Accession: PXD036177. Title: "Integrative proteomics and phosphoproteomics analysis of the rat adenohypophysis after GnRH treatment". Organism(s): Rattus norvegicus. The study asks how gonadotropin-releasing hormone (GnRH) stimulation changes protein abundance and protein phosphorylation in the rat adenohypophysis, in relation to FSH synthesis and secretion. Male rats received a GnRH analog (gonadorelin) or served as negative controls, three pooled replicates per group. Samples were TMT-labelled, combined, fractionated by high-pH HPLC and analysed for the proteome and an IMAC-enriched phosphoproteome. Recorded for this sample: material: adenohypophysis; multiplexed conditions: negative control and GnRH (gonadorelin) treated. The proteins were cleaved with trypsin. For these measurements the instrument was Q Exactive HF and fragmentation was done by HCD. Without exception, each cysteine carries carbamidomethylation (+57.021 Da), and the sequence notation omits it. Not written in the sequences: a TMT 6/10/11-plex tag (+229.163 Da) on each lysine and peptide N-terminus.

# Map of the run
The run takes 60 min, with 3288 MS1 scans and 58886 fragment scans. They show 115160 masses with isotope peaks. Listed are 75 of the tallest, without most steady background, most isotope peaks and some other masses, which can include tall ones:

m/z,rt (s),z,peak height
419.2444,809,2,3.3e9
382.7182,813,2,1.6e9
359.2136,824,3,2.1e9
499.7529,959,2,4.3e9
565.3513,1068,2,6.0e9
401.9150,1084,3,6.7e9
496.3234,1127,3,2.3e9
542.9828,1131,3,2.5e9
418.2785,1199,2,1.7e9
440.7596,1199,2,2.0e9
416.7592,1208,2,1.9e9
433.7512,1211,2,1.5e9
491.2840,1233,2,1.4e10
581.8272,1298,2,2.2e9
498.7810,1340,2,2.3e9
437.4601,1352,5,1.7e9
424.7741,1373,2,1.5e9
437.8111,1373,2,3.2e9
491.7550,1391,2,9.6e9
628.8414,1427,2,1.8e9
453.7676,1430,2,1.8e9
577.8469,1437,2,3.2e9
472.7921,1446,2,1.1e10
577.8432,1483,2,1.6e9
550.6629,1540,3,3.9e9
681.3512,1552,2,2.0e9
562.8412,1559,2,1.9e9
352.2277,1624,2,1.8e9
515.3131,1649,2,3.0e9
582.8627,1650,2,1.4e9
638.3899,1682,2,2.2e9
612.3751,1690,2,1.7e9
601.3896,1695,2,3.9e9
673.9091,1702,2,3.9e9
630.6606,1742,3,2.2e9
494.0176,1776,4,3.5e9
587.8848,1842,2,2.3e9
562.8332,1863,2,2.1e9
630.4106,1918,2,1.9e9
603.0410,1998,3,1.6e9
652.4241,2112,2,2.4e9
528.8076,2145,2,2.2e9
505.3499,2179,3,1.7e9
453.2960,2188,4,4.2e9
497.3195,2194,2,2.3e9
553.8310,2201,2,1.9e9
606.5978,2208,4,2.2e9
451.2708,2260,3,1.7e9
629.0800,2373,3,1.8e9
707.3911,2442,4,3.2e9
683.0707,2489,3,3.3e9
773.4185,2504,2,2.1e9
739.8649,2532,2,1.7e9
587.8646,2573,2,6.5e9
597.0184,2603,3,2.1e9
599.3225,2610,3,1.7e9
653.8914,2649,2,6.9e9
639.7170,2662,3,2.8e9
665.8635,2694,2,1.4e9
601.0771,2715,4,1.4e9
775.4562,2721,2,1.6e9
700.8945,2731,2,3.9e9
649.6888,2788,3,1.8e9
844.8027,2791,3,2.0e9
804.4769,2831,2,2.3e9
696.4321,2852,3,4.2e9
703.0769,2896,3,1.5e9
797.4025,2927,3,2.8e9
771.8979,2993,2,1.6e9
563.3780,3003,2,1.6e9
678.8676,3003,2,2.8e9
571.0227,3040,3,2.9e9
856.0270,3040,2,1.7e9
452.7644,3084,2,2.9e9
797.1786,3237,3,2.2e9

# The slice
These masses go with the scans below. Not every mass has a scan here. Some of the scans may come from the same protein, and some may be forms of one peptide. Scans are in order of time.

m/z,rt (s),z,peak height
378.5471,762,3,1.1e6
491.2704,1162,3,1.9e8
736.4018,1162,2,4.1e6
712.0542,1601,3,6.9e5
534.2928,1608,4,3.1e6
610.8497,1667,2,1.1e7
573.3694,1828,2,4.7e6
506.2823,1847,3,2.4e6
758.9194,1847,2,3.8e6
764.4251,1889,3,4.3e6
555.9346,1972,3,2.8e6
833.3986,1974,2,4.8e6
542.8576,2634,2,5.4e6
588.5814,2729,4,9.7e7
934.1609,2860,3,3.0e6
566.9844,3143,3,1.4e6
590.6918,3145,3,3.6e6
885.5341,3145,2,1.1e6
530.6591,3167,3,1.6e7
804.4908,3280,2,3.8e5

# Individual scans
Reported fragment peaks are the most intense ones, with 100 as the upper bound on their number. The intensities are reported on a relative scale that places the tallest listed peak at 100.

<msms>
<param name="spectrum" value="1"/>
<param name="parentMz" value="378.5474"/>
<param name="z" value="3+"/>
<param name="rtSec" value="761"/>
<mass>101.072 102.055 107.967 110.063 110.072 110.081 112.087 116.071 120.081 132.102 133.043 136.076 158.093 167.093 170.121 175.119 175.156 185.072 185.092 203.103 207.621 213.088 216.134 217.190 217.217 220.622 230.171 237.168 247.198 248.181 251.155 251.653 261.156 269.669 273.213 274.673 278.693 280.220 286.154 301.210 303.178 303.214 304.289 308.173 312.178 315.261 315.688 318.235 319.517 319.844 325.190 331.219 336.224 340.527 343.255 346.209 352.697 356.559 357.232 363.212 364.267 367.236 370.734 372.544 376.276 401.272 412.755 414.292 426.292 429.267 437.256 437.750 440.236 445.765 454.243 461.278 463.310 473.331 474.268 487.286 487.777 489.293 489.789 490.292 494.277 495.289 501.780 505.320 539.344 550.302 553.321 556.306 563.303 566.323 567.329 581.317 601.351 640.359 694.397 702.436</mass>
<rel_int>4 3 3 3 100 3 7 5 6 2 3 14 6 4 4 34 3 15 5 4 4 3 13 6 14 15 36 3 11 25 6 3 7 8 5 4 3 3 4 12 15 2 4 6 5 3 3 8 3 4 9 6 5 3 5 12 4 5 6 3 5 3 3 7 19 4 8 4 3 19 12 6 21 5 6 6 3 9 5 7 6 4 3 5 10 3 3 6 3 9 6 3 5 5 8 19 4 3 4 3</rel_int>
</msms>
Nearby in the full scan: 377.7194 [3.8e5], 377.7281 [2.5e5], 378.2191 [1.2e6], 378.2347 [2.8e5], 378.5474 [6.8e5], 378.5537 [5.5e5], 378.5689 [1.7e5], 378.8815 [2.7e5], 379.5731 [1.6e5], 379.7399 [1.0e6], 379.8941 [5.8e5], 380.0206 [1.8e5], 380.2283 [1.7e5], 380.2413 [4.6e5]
Likeliest peptide: TYSLHQR (confidence 0.99)
Peaks accounted for: imm. Q 101.072; imm. H 110.072; imm. R-NH3 112.087; imm. Y 136.076; y1-NH3 158.093; y1 175.119; y3++ 220.622; cleaved tag 230.171; y2-NH3 286.154; y2 303.178; b1 331.219; prec-H2O+++ 372.544; y3 440.236; b2 494.277; y4 553.321; b3-H2O 563.303; b3 581.317; y5 640.359; b4 694.397

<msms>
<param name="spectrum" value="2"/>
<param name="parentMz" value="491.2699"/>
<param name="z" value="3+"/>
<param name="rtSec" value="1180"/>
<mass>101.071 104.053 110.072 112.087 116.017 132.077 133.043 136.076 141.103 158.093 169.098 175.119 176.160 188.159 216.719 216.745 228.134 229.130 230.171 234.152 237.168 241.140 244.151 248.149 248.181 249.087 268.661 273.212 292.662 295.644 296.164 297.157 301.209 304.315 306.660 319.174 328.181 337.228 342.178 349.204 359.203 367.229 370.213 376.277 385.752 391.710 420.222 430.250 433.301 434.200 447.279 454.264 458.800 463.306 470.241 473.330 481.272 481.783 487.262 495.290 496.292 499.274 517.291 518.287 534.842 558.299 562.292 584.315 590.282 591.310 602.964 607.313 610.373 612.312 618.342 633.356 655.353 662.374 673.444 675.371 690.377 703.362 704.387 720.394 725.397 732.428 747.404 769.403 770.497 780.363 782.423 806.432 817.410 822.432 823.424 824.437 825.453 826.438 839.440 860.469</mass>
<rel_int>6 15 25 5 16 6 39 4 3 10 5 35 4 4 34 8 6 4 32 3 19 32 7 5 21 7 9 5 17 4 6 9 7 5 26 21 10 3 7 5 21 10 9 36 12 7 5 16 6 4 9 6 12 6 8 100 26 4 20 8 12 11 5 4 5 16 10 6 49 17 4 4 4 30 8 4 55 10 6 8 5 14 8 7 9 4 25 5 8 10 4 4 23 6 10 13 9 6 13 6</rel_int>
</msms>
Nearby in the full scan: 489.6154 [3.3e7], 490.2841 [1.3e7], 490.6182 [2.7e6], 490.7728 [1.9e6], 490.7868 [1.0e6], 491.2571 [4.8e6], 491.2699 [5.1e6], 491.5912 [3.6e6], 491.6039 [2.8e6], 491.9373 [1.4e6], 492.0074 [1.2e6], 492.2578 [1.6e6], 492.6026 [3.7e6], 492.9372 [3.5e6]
Likeliest peptide: HNMLGGCPK (confidence 0.99)
Peaks accounted for: imm. M 104.053; imm. H 110.072; imm. C(cam) 133.043; int(LGG) 228.134; cleaved tag 230.171; y2++ 237.168; b2++ 241.140; b3++ 306.660; b1 367.229; y1 376.277; b5++ 391.710; b6++ 420.222; y2 473.330; b2 481.272; a3 584.315; b3 612.312; y3 633.356; y4 690.377; b4 725.397; y5 747.404; b5 782.423; b6 839.440

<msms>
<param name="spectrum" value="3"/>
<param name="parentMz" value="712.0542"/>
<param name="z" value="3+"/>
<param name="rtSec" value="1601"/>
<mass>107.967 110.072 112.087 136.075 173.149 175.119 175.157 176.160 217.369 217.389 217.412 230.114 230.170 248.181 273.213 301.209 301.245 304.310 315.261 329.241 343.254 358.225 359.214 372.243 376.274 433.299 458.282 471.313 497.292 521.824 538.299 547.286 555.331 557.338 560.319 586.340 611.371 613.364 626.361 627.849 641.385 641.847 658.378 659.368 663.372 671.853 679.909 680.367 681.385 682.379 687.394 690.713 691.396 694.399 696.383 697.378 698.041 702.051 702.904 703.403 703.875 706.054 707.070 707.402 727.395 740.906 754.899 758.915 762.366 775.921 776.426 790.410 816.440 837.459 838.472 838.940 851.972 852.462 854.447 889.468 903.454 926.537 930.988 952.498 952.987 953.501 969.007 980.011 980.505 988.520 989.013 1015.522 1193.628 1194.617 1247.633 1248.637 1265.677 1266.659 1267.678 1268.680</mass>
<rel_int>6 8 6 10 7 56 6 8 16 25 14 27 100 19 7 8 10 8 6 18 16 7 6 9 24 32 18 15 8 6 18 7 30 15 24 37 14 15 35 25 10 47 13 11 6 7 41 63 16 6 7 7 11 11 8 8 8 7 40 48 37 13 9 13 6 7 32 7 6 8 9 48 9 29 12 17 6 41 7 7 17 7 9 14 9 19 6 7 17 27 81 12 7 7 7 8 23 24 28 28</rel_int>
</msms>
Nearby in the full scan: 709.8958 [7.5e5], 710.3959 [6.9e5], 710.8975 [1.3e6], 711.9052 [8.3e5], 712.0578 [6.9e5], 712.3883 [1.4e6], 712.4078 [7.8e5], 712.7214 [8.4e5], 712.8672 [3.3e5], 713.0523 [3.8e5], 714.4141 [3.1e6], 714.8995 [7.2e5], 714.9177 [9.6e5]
Likeliest peptide: VECGSKYPEAPPSVR (confidence 0.99)
Peaks accounted for: imm. R-NH3 112.087; imm. Y 136.075; y1 175.119; cleaved tag 230.170; a1 301.245; b1 329.241; b2 458.282; y5-NH3 538.299; y5 555.331; b6++ 560.319; y6 626.361; b7++ 641.847; prec-H2O+++ 706.054; b9++ 754.899; y12++ 758.915; b5 762.366; b10++ 790.410; b11++ 838.940; y8 852.462; y14++ 903.454; b13++ 930.988; b14++ 980.505; y9 1015.522; b7-NH3 1265.677

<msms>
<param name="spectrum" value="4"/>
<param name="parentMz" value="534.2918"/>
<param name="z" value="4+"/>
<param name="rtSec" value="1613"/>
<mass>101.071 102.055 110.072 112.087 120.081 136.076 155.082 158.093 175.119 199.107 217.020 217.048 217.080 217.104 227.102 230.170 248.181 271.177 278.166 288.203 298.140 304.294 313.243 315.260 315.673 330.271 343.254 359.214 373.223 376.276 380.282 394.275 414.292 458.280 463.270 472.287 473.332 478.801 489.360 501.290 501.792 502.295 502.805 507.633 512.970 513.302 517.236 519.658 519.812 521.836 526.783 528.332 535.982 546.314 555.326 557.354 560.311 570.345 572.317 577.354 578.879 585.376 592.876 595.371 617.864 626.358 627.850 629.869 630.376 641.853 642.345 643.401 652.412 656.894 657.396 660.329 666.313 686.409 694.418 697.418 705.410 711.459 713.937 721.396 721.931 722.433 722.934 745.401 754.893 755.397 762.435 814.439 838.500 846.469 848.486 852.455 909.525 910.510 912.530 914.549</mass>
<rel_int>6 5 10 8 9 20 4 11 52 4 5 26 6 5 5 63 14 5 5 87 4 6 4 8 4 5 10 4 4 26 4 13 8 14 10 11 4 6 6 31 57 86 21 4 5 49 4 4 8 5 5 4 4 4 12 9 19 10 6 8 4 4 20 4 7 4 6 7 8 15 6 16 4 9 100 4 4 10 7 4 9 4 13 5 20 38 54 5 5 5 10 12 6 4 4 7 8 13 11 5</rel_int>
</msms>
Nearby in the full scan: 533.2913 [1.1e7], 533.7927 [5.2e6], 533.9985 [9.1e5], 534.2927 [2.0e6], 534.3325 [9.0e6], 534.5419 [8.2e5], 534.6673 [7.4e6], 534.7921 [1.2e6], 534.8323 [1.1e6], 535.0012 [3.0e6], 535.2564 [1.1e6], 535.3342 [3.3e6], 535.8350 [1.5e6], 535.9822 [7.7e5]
Same neutral mass as scan 3, at another charge and at about the same time. Shared peaks include that scan's b2, b6++, b7++, b9++, y1, y5, y6 and y8.
Likeliest peptide: VECGSKYPEAPPSVR (confidence 0.90)
Peaks accounted for: imm. E 102.055; imm. R-NH3 112.087; imm. Y 136.076; y1-NH3 158.093; y1 175.119; cleaved tag 230.170; y5++ 278.166; b2 458.280; y5 555.326; b6++ 560.311; y6 626.358; b7++ 641.853; y11-H2O++ 721.396; b9++ 754.893; y7 755.397; y8 852.455

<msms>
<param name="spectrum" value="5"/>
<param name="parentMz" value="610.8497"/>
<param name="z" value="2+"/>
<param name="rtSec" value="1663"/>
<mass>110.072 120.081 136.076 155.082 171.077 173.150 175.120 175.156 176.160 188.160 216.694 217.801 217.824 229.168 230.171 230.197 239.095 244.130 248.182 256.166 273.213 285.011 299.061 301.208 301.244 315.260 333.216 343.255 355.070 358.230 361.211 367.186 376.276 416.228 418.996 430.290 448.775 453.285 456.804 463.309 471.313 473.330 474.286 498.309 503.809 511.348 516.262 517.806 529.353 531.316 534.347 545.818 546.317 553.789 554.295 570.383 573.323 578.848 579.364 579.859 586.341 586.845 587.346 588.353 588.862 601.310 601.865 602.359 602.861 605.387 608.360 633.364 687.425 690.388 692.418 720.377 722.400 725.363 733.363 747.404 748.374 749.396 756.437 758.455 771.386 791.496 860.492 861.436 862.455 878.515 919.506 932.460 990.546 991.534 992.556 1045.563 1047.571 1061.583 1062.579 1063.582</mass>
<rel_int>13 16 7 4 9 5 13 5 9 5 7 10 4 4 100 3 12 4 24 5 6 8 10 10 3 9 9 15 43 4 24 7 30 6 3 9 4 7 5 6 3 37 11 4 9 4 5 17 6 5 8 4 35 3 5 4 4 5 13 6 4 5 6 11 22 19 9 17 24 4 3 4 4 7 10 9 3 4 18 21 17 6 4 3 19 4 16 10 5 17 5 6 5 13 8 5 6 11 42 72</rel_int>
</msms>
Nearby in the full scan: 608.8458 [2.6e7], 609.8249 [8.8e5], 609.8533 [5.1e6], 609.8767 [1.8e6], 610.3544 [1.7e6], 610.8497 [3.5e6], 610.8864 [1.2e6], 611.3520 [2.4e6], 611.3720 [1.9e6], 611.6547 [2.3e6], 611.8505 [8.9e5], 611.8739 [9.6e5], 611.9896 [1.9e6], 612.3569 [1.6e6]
Compared with scan 2, the neutral mass is about 251.10 Da lighter. The peaks in common include that scan's y1, y2, y3, y4 and y5. Moved by the same mass: scan 2's b3 to 361.211 (b1 here), b4 to 474.286 (b2 here), b5 to 531.316 (b3 here).
Likeliest peptide: MLGGCPK (confidence 0.99)
Peaks accounted for: cleaved tag 230.171; a1 333.216; b1 361.211; y1 376.276; y2 473.330; b2 474.286; b3 531.316; y3 633.364; y4 690.388; a5 720.377; y5 747.404; b5 748.374; y6 860.492

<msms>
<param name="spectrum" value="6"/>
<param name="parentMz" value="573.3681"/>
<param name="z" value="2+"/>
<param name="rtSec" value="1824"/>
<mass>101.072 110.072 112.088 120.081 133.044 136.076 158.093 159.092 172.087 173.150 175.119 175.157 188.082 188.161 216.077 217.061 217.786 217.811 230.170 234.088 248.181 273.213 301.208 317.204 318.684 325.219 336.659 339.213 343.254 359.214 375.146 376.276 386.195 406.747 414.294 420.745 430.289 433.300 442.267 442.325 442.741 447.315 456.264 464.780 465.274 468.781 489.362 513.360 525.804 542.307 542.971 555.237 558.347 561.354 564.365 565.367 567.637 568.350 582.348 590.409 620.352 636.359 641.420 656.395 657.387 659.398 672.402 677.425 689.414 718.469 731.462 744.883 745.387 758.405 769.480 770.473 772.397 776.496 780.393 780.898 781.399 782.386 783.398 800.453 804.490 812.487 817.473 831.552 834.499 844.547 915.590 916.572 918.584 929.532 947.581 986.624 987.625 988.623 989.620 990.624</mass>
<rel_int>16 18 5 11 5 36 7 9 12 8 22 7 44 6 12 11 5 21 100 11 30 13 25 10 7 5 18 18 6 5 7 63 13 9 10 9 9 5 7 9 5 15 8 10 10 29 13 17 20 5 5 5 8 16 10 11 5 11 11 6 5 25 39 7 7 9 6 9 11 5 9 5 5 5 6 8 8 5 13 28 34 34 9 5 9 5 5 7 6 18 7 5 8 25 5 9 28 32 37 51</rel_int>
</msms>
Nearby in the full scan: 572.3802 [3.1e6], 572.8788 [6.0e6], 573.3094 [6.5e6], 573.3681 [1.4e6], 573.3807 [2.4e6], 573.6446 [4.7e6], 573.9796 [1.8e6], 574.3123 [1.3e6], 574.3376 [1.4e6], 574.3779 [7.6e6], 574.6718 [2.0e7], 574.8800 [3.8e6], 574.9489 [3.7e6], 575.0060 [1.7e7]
Likeliest peptide: unidentified

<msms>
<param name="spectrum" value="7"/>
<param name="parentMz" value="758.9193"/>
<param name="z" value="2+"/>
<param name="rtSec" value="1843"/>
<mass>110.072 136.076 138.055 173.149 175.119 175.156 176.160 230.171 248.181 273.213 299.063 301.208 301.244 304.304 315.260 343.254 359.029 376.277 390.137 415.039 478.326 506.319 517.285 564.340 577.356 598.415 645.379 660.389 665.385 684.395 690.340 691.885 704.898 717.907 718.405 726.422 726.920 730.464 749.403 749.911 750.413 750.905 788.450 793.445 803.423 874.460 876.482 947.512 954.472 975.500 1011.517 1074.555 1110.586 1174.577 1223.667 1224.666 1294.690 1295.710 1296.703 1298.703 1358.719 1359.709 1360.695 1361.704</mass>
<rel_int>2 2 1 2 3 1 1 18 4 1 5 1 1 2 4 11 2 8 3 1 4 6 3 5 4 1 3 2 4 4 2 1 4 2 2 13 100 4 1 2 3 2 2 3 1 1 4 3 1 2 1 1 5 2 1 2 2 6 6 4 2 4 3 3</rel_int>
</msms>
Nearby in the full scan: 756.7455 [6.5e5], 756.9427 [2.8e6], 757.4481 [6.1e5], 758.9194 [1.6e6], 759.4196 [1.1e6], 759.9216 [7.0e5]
Likeliest peptide: LYAM[+15.9949]QTGMK (confidence 0.99)
Peaks accounted for: imm. Y 136.076; cleaved tag 230.171; a1 315.260; b1 343.254; y1 376.277; a2 478.326; b2 506.319; y3 564.340; b3 577.356; b4-CH4SO 660.389; y4 665.385; prec-CH4SO++ 726.920; prec-H2O++ 749.911; prec-H2O++ isotope 750.413; b5-CH4SO 788.450; y5 793.445; y6-CH4SO 876.482; y7 1011.517; y8-CH4SO 1110.586; y8 1174.577

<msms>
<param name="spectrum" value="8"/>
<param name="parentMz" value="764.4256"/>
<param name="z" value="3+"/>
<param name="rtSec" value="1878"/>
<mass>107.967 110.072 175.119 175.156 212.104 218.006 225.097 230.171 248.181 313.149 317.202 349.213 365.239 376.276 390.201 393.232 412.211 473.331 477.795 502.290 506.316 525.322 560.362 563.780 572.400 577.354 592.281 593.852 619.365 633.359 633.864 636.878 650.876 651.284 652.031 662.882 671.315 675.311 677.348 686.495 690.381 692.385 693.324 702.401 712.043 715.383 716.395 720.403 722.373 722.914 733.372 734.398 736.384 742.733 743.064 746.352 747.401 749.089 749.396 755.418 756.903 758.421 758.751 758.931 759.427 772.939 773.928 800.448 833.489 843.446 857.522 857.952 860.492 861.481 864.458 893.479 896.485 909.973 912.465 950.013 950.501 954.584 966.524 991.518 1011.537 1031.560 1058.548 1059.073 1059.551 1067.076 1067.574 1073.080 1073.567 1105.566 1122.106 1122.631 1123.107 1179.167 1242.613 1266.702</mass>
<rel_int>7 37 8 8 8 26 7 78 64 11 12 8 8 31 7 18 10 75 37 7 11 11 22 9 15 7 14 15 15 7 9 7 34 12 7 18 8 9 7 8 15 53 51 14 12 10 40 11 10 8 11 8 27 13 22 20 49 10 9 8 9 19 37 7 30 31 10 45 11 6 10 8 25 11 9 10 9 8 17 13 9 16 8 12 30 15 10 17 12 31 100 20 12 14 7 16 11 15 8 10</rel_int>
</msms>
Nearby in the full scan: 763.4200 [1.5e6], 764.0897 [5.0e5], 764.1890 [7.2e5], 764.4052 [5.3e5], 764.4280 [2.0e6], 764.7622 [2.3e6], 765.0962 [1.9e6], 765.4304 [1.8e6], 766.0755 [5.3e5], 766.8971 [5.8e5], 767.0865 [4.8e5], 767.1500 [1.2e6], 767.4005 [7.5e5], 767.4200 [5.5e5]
Compared with scan 2, the neutral mass is about 819.47 Da heavier. Shared peaks include that scan's y1, y2, y3, y4 and y5. Moved by the same mass, divided by the ion's charge: that scan's b2++ to 650.876 (b7++ here), b3++ to 716.395 (b8++ here).
Likeliest peptide: YIADKHNMLGGCPK (confidence 0.99)
Peaks accounted for: imm. H 110.072; cleaved tag 230.171; a1 365.239; y1 376.276; b1 393.232; y2 473.331; b2 506.316; b5++ 525.322; b3 577.354; b6++ 593.852; y3 633.359; b7++ 650.876; y4 690.381; b4 692.385; b8++ 716.395; y5 747.401; prec-H2O+++ 758.421; prec-NH3+++ 758.751; b9++ 772.939; y10++ 800.448; y11++ 857.952; y6 860.492; y12++ 893.479; b12++ 909.973; y13++ 950.013; y7 991.518; y8 1105.566; y9 1242.613

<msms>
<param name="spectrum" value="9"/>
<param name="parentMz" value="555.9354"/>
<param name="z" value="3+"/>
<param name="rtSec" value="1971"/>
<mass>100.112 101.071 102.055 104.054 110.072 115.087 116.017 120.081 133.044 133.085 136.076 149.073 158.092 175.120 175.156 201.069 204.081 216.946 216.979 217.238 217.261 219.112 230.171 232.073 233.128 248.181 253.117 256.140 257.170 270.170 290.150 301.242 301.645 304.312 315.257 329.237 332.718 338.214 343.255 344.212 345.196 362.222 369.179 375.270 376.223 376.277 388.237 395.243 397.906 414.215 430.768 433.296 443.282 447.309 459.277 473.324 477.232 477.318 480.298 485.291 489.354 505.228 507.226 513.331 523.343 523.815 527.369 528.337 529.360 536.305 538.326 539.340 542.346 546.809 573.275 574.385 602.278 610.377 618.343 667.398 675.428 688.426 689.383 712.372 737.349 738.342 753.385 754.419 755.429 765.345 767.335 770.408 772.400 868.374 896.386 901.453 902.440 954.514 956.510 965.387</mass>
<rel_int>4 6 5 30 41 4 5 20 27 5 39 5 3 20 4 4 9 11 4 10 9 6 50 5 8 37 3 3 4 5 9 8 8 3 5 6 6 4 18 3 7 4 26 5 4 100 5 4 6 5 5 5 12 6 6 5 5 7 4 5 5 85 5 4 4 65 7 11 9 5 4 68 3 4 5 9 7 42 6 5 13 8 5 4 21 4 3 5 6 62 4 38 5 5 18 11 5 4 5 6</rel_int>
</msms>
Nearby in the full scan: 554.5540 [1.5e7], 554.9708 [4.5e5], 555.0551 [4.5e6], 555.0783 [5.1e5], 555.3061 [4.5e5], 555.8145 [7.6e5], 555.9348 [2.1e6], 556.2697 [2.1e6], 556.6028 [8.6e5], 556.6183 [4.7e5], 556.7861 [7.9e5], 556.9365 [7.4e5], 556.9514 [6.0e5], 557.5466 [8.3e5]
Likeliest peptide: DCPYMCAYK (confidence 0.99)
Peaks accounted for: imm. M 104.054; imm. C(cam) 133.044; imm. Y 136.076; int(CA-CO) 204.081; cleaved tag 230.171; int(CA) 232.073; y2++ 270.170; b1 345.196; y1 376.277; a2 477.232; b2 505.228; y2 539.340; b3 602.278; y3 610.377; a4 737.349; y4-NH3 753.385; b4 765.345; y4 770.408; b5 896.386; y5 901.453

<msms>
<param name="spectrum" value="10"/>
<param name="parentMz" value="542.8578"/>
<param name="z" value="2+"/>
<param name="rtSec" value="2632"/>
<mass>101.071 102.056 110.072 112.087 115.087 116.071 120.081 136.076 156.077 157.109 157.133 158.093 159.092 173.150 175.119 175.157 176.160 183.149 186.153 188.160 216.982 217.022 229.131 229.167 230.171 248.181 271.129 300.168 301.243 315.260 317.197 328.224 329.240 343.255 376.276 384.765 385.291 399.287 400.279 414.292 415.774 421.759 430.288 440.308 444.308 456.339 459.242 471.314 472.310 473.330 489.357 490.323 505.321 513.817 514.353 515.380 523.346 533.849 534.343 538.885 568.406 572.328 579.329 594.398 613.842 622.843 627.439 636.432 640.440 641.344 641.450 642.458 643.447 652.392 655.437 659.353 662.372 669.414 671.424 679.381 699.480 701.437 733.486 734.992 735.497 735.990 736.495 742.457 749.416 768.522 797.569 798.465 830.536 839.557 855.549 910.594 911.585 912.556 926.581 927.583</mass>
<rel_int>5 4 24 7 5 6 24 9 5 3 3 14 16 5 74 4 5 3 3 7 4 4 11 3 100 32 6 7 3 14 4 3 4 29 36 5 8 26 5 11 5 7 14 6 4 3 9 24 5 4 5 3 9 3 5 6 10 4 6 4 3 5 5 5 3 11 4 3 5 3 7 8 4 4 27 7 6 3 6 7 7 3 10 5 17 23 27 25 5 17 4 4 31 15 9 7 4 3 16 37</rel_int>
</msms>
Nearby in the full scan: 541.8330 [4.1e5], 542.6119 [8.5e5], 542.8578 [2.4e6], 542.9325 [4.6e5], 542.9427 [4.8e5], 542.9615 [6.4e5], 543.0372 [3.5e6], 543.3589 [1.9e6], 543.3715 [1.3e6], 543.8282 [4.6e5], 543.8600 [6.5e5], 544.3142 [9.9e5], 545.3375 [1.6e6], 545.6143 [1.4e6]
Likeliest peptide: LAQILAAR (confidence 0.99)
Peaks accounted for: imm. Q 101.071; imm. R-NH3 112.087; y1-H2O 157.109; y1-NH3 158.093; y1 175.119; y2-NH3 229.131; cleaved tag 230.171; y3-NH3 300.168; a1 315.260; y3 317.197; b1 343.255; b2 414.292; a3 514.353; prec-H2O++ 533.849; prec-NH3++ 534.343; a4 627.439; b4 655.437; y6 671.424; y7 742.457; b5 768.522; b6 839.557; b7 910.594

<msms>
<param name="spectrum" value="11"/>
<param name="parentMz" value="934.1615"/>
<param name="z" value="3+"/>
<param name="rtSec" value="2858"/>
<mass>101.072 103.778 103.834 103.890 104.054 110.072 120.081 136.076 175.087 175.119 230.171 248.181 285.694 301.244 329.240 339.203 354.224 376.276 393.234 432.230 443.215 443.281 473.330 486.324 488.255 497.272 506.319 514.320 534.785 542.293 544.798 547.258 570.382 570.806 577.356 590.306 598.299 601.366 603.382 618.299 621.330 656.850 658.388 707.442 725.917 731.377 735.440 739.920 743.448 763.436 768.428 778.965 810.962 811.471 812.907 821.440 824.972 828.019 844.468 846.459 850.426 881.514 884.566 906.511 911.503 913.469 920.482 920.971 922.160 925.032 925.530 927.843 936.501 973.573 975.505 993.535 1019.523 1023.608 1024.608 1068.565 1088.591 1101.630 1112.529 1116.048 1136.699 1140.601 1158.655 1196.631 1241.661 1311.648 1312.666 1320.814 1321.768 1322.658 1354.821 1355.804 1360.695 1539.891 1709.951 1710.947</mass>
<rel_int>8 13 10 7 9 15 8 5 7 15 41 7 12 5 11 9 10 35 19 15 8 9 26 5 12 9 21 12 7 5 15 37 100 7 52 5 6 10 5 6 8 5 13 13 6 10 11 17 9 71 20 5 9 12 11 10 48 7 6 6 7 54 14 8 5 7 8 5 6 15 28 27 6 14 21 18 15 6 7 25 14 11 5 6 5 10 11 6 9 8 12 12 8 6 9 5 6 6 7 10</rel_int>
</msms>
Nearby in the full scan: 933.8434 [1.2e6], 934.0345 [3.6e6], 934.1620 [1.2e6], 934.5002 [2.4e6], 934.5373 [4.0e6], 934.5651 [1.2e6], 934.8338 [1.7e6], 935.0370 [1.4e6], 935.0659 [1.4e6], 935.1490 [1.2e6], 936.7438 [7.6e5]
Likeliest peptide: YIAWPLQGW[+15.9949]QATFGGGDHPPK (confidence 0.75)
Peaks accounted for: imm. Q 101.072; imm. H 110.072; imm. F 120.081; imm. Y 136.076; cleaved tag 230.171; y3++ 285.694; int(PLQ) 339.203; y4++ 354.224; y1 376.276; b1 393.234; y2 473.330; y8++ 497.272; b2 506.319; y3 570.382; y9++ 570.806; b3 577.356; int(PLQGW[+15.9949]) 598.299; y10++ 621.330; y11++ 656.850; y4 707.442; a4 735.440; b4 763.436; y13-H2O++ 812.907; y14++ 850.426; b6 973.573; y8 993.535; y17++ 1019.523; b7 1101.630; b18++ 1116.048; y9 1140.601; b8 1158.655; y10 1241.661

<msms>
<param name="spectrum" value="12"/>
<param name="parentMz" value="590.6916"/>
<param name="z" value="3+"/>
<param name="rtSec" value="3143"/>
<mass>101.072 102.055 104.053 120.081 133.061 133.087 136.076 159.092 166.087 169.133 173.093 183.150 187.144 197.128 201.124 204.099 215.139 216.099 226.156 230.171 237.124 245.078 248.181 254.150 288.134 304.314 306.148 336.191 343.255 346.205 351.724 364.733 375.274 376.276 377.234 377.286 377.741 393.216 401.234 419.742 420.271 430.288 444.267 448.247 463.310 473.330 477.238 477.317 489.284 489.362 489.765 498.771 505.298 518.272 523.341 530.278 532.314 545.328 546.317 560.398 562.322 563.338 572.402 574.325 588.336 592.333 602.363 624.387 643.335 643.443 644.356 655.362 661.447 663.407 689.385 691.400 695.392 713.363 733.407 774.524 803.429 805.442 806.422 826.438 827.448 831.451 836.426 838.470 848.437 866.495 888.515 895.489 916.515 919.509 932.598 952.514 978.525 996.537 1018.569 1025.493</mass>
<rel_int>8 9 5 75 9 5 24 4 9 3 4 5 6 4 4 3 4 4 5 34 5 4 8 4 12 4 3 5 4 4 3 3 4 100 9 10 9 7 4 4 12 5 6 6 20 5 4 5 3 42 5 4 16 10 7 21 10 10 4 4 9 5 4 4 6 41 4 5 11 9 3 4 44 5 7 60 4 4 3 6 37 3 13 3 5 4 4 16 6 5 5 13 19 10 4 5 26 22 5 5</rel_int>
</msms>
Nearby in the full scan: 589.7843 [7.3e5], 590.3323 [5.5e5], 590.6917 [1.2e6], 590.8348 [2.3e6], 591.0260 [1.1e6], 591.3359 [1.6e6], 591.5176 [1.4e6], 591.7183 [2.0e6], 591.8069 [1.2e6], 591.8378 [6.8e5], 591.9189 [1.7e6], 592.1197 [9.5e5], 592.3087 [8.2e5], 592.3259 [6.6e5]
Likeliest peptide: FSQVFGTLATLK (confidence 0.98)
Peaks accounted for: imm. Q 101.072; imm. F 120.081; int(AT) 173.093; int(TL-CO) 187.144; int(TL-H2O) 197.128; int(TL) 215.139; int(SQ) 216.099; cleaved tag 230.171; int(FGT-H2O) 288.134; int(FGT) 306.148; y1 376.276; b1 377.234; y2 489.362; y3-H2O 572.402; b3-H2O 574.325; b3 592.333; y4-H2O 643.443; y4 661.447; a4 663.407; b4 691.400; y5 774.524; b5 838.470; b6 895.489; y7 932.598; b7-H2O 978.525; b7 996.537

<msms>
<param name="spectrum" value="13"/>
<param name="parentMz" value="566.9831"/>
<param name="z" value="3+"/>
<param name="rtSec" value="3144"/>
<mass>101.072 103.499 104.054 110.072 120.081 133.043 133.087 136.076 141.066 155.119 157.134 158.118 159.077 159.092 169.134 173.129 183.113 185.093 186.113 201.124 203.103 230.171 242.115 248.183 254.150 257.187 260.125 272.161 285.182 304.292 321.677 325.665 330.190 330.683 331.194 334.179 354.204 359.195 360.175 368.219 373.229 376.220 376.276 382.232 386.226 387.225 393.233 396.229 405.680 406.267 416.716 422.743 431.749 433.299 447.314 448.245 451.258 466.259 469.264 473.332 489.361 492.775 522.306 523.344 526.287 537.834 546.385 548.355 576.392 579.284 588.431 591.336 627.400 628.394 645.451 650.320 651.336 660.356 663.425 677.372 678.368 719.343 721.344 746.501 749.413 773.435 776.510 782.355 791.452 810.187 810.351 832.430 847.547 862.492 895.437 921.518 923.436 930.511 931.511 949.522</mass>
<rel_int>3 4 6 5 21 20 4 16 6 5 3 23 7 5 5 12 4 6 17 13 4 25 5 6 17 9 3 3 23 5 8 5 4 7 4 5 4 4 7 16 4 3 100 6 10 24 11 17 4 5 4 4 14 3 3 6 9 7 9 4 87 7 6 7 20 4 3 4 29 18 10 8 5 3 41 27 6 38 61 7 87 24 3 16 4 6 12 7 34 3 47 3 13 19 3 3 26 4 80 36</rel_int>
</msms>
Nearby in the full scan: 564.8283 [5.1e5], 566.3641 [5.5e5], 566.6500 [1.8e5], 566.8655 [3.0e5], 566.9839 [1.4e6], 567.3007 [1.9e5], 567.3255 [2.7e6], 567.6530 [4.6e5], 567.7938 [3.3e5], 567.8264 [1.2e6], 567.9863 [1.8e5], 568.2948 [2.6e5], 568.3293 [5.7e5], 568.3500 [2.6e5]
Likeliest peptide: SMMACLLSSLK (confidence 0.99)
Peaks accounted for: imm. M 104.054; imm. C(cam) 133.043; cleaved tag 230.171; y1 376.276; b2 448.245; y2 489.361; y3 576.392; b3 579.284; b4 650.320; y4 663.425; y5 776.510; a5 782.355; b5 810.351; a6 895.437; b6 923.436

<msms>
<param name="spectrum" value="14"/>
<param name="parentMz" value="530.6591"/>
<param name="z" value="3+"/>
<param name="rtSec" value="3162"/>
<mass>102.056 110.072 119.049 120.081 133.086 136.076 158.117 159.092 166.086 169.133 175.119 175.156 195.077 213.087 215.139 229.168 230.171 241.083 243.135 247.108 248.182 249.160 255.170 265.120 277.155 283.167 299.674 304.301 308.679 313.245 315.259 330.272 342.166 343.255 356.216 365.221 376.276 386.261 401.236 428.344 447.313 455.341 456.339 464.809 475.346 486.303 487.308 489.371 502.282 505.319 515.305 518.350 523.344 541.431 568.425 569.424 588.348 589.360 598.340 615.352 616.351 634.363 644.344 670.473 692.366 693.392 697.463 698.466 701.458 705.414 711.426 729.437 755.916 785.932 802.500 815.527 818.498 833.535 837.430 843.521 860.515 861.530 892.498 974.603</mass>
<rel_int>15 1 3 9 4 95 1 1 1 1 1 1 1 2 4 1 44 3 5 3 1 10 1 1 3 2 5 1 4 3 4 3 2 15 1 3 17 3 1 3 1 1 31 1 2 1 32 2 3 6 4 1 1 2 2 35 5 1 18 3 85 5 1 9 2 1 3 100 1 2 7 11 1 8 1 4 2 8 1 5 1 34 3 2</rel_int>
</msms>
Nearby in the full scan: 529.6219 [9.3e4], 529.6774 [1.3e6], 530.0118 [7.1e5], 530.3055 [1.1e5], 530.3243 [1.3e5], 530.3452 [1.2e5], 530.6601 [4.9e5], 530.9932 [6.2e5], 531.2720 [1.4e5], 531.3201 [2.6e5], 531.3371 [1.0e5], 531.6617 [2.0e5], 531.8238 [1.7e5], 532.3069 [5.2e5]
Likeliest peptide: unknown

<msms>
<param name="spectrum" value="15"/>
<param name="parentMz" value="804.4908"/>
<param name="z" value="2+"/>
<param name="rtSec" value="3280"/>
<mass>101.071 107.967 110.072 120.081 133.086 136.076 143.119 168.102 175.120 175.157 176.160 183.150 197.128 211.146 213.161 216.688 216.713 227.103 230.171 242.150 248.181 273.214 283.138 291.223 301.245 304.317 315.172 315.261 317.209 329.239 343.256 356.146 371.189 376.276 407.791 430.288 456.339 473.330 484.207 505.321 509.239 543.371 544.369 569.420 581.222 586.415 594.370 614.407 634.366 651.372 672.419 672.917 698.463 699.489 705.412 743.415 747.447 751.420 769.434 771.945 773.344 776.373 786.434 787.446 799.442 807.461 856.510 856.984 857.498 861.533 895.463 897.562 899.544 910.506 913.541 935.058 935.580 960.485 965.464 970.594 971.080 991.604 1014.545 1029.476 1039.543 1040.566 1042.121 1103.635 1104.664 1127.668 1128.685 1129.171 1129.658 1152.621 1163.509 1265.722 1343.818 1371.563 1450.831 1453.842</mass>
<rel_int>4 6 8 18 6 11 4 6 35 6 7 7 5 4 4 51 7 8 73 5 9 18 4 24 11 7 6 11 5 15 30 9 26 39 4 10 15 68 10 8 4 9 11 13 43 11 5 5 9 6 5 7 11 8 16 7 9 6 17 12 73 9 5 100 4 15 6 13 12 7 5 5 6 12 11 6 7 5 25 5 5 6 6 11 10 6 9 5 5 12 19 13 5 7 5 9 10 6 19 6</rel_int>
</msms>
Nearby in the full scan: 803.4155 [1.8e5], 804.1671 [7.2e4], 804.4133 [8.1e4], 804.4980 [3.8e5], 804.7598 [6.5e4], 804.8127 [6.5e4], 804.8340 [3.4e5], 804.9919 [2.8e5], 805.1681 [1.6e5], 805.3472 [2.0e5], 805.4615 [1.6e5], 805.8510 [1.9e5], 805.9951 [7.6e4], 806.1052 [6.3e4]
Likeliest peptide: LLLEYLEEK (confidence 0.99)
Peaks accounted for: imm. Y 136.076; cleaved tag 230.171; a1 315.261; b1 343.256; y1 376.276; b2 456.339; y2 505.321; b3 569.420; y3 634.366; b4 698.463; y4 747.447; b5 861.533; y5 910.506; y6 1039.543; b7 1103.635; y7 1152.621; y8 1265.722

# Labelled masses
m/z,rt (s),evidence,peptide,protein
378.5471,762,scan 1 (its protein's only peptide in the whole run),TYSLHQR,Nhsl3 (rests on one peptide)
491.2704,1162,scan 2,HNMLGGCPK,Glutathione S-transferase class-mu 26 kDa isozyme (P08515)
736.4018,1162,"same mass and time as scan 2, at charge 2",HNMLGGCPK,Glutathione S-transferase class-mu 26 kDa isozyme (P08515)
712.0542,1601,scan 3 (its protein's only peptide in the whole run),VECGSKYPEAPPSVR,Ube2v2 (rests on one peptide)
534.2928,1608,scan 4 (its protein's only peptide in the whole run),VECGSKYPEAPPSVR,Ube2v2 (rests on one peptide)
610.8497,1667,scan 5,MLGGCPK,Glutathione S-transferase class-mu 26 kDa isozyme (P08515)
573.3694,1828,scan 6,unassigned,-
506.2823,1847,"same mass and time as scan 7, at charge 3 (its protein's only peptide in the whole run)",LYAM[+15.9949]QTGMK,Vta1 (rests on one peptide)
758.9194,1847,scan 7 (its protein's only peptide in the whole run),LYAM[+15.9949]QTGMK,Vta1 (rests on one peptide)
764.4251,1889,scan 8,YIADKHNMLGGCPK,Glutathione S-transferase class-mu 26 kDa isozyme (P08515)
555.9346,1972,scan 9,DCPYMCAYK,Pitpna
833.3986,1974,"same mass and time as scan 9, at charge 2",DCPYMCAYK,Pitpna
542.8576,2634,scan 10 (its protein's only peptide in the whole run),LAQILAAR,Otud6b (rests on one peptide)
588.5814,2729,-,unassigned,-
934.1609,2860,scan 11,YIAWPLQGW[+15.9949]QATFGGGDHPPK (uncertain),"Glutathione S-transferase class-mu 26 kDa isozyme (P08515), if the peptide is right"
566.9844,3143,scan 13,SMMACLLSSLK,Oga
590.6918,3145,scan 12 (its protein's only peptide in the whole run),FSQVFGTLATLK,Tmem186 (rests on one peptide)
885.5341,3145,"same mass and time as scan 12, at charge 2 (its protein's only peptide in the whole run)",FSQVFGTLATLK,Tmem186 (rests on one peptide)
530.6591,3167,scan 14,unassigned,-
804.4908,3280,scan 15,LLLEYLEEK,Glutathione S-transferase class-mu 26 kDa isozyme (P08515)

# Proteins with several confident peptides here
- Scans 2, 5, 8 and 15: 4 peptides of Glutathione S-transferase class-mu 26 kDa isozyme (P08515, Schistosoma japonicum). These scans cover residues 19-27 and 74-87 of its 218 residues. Scan 11 may belong here too.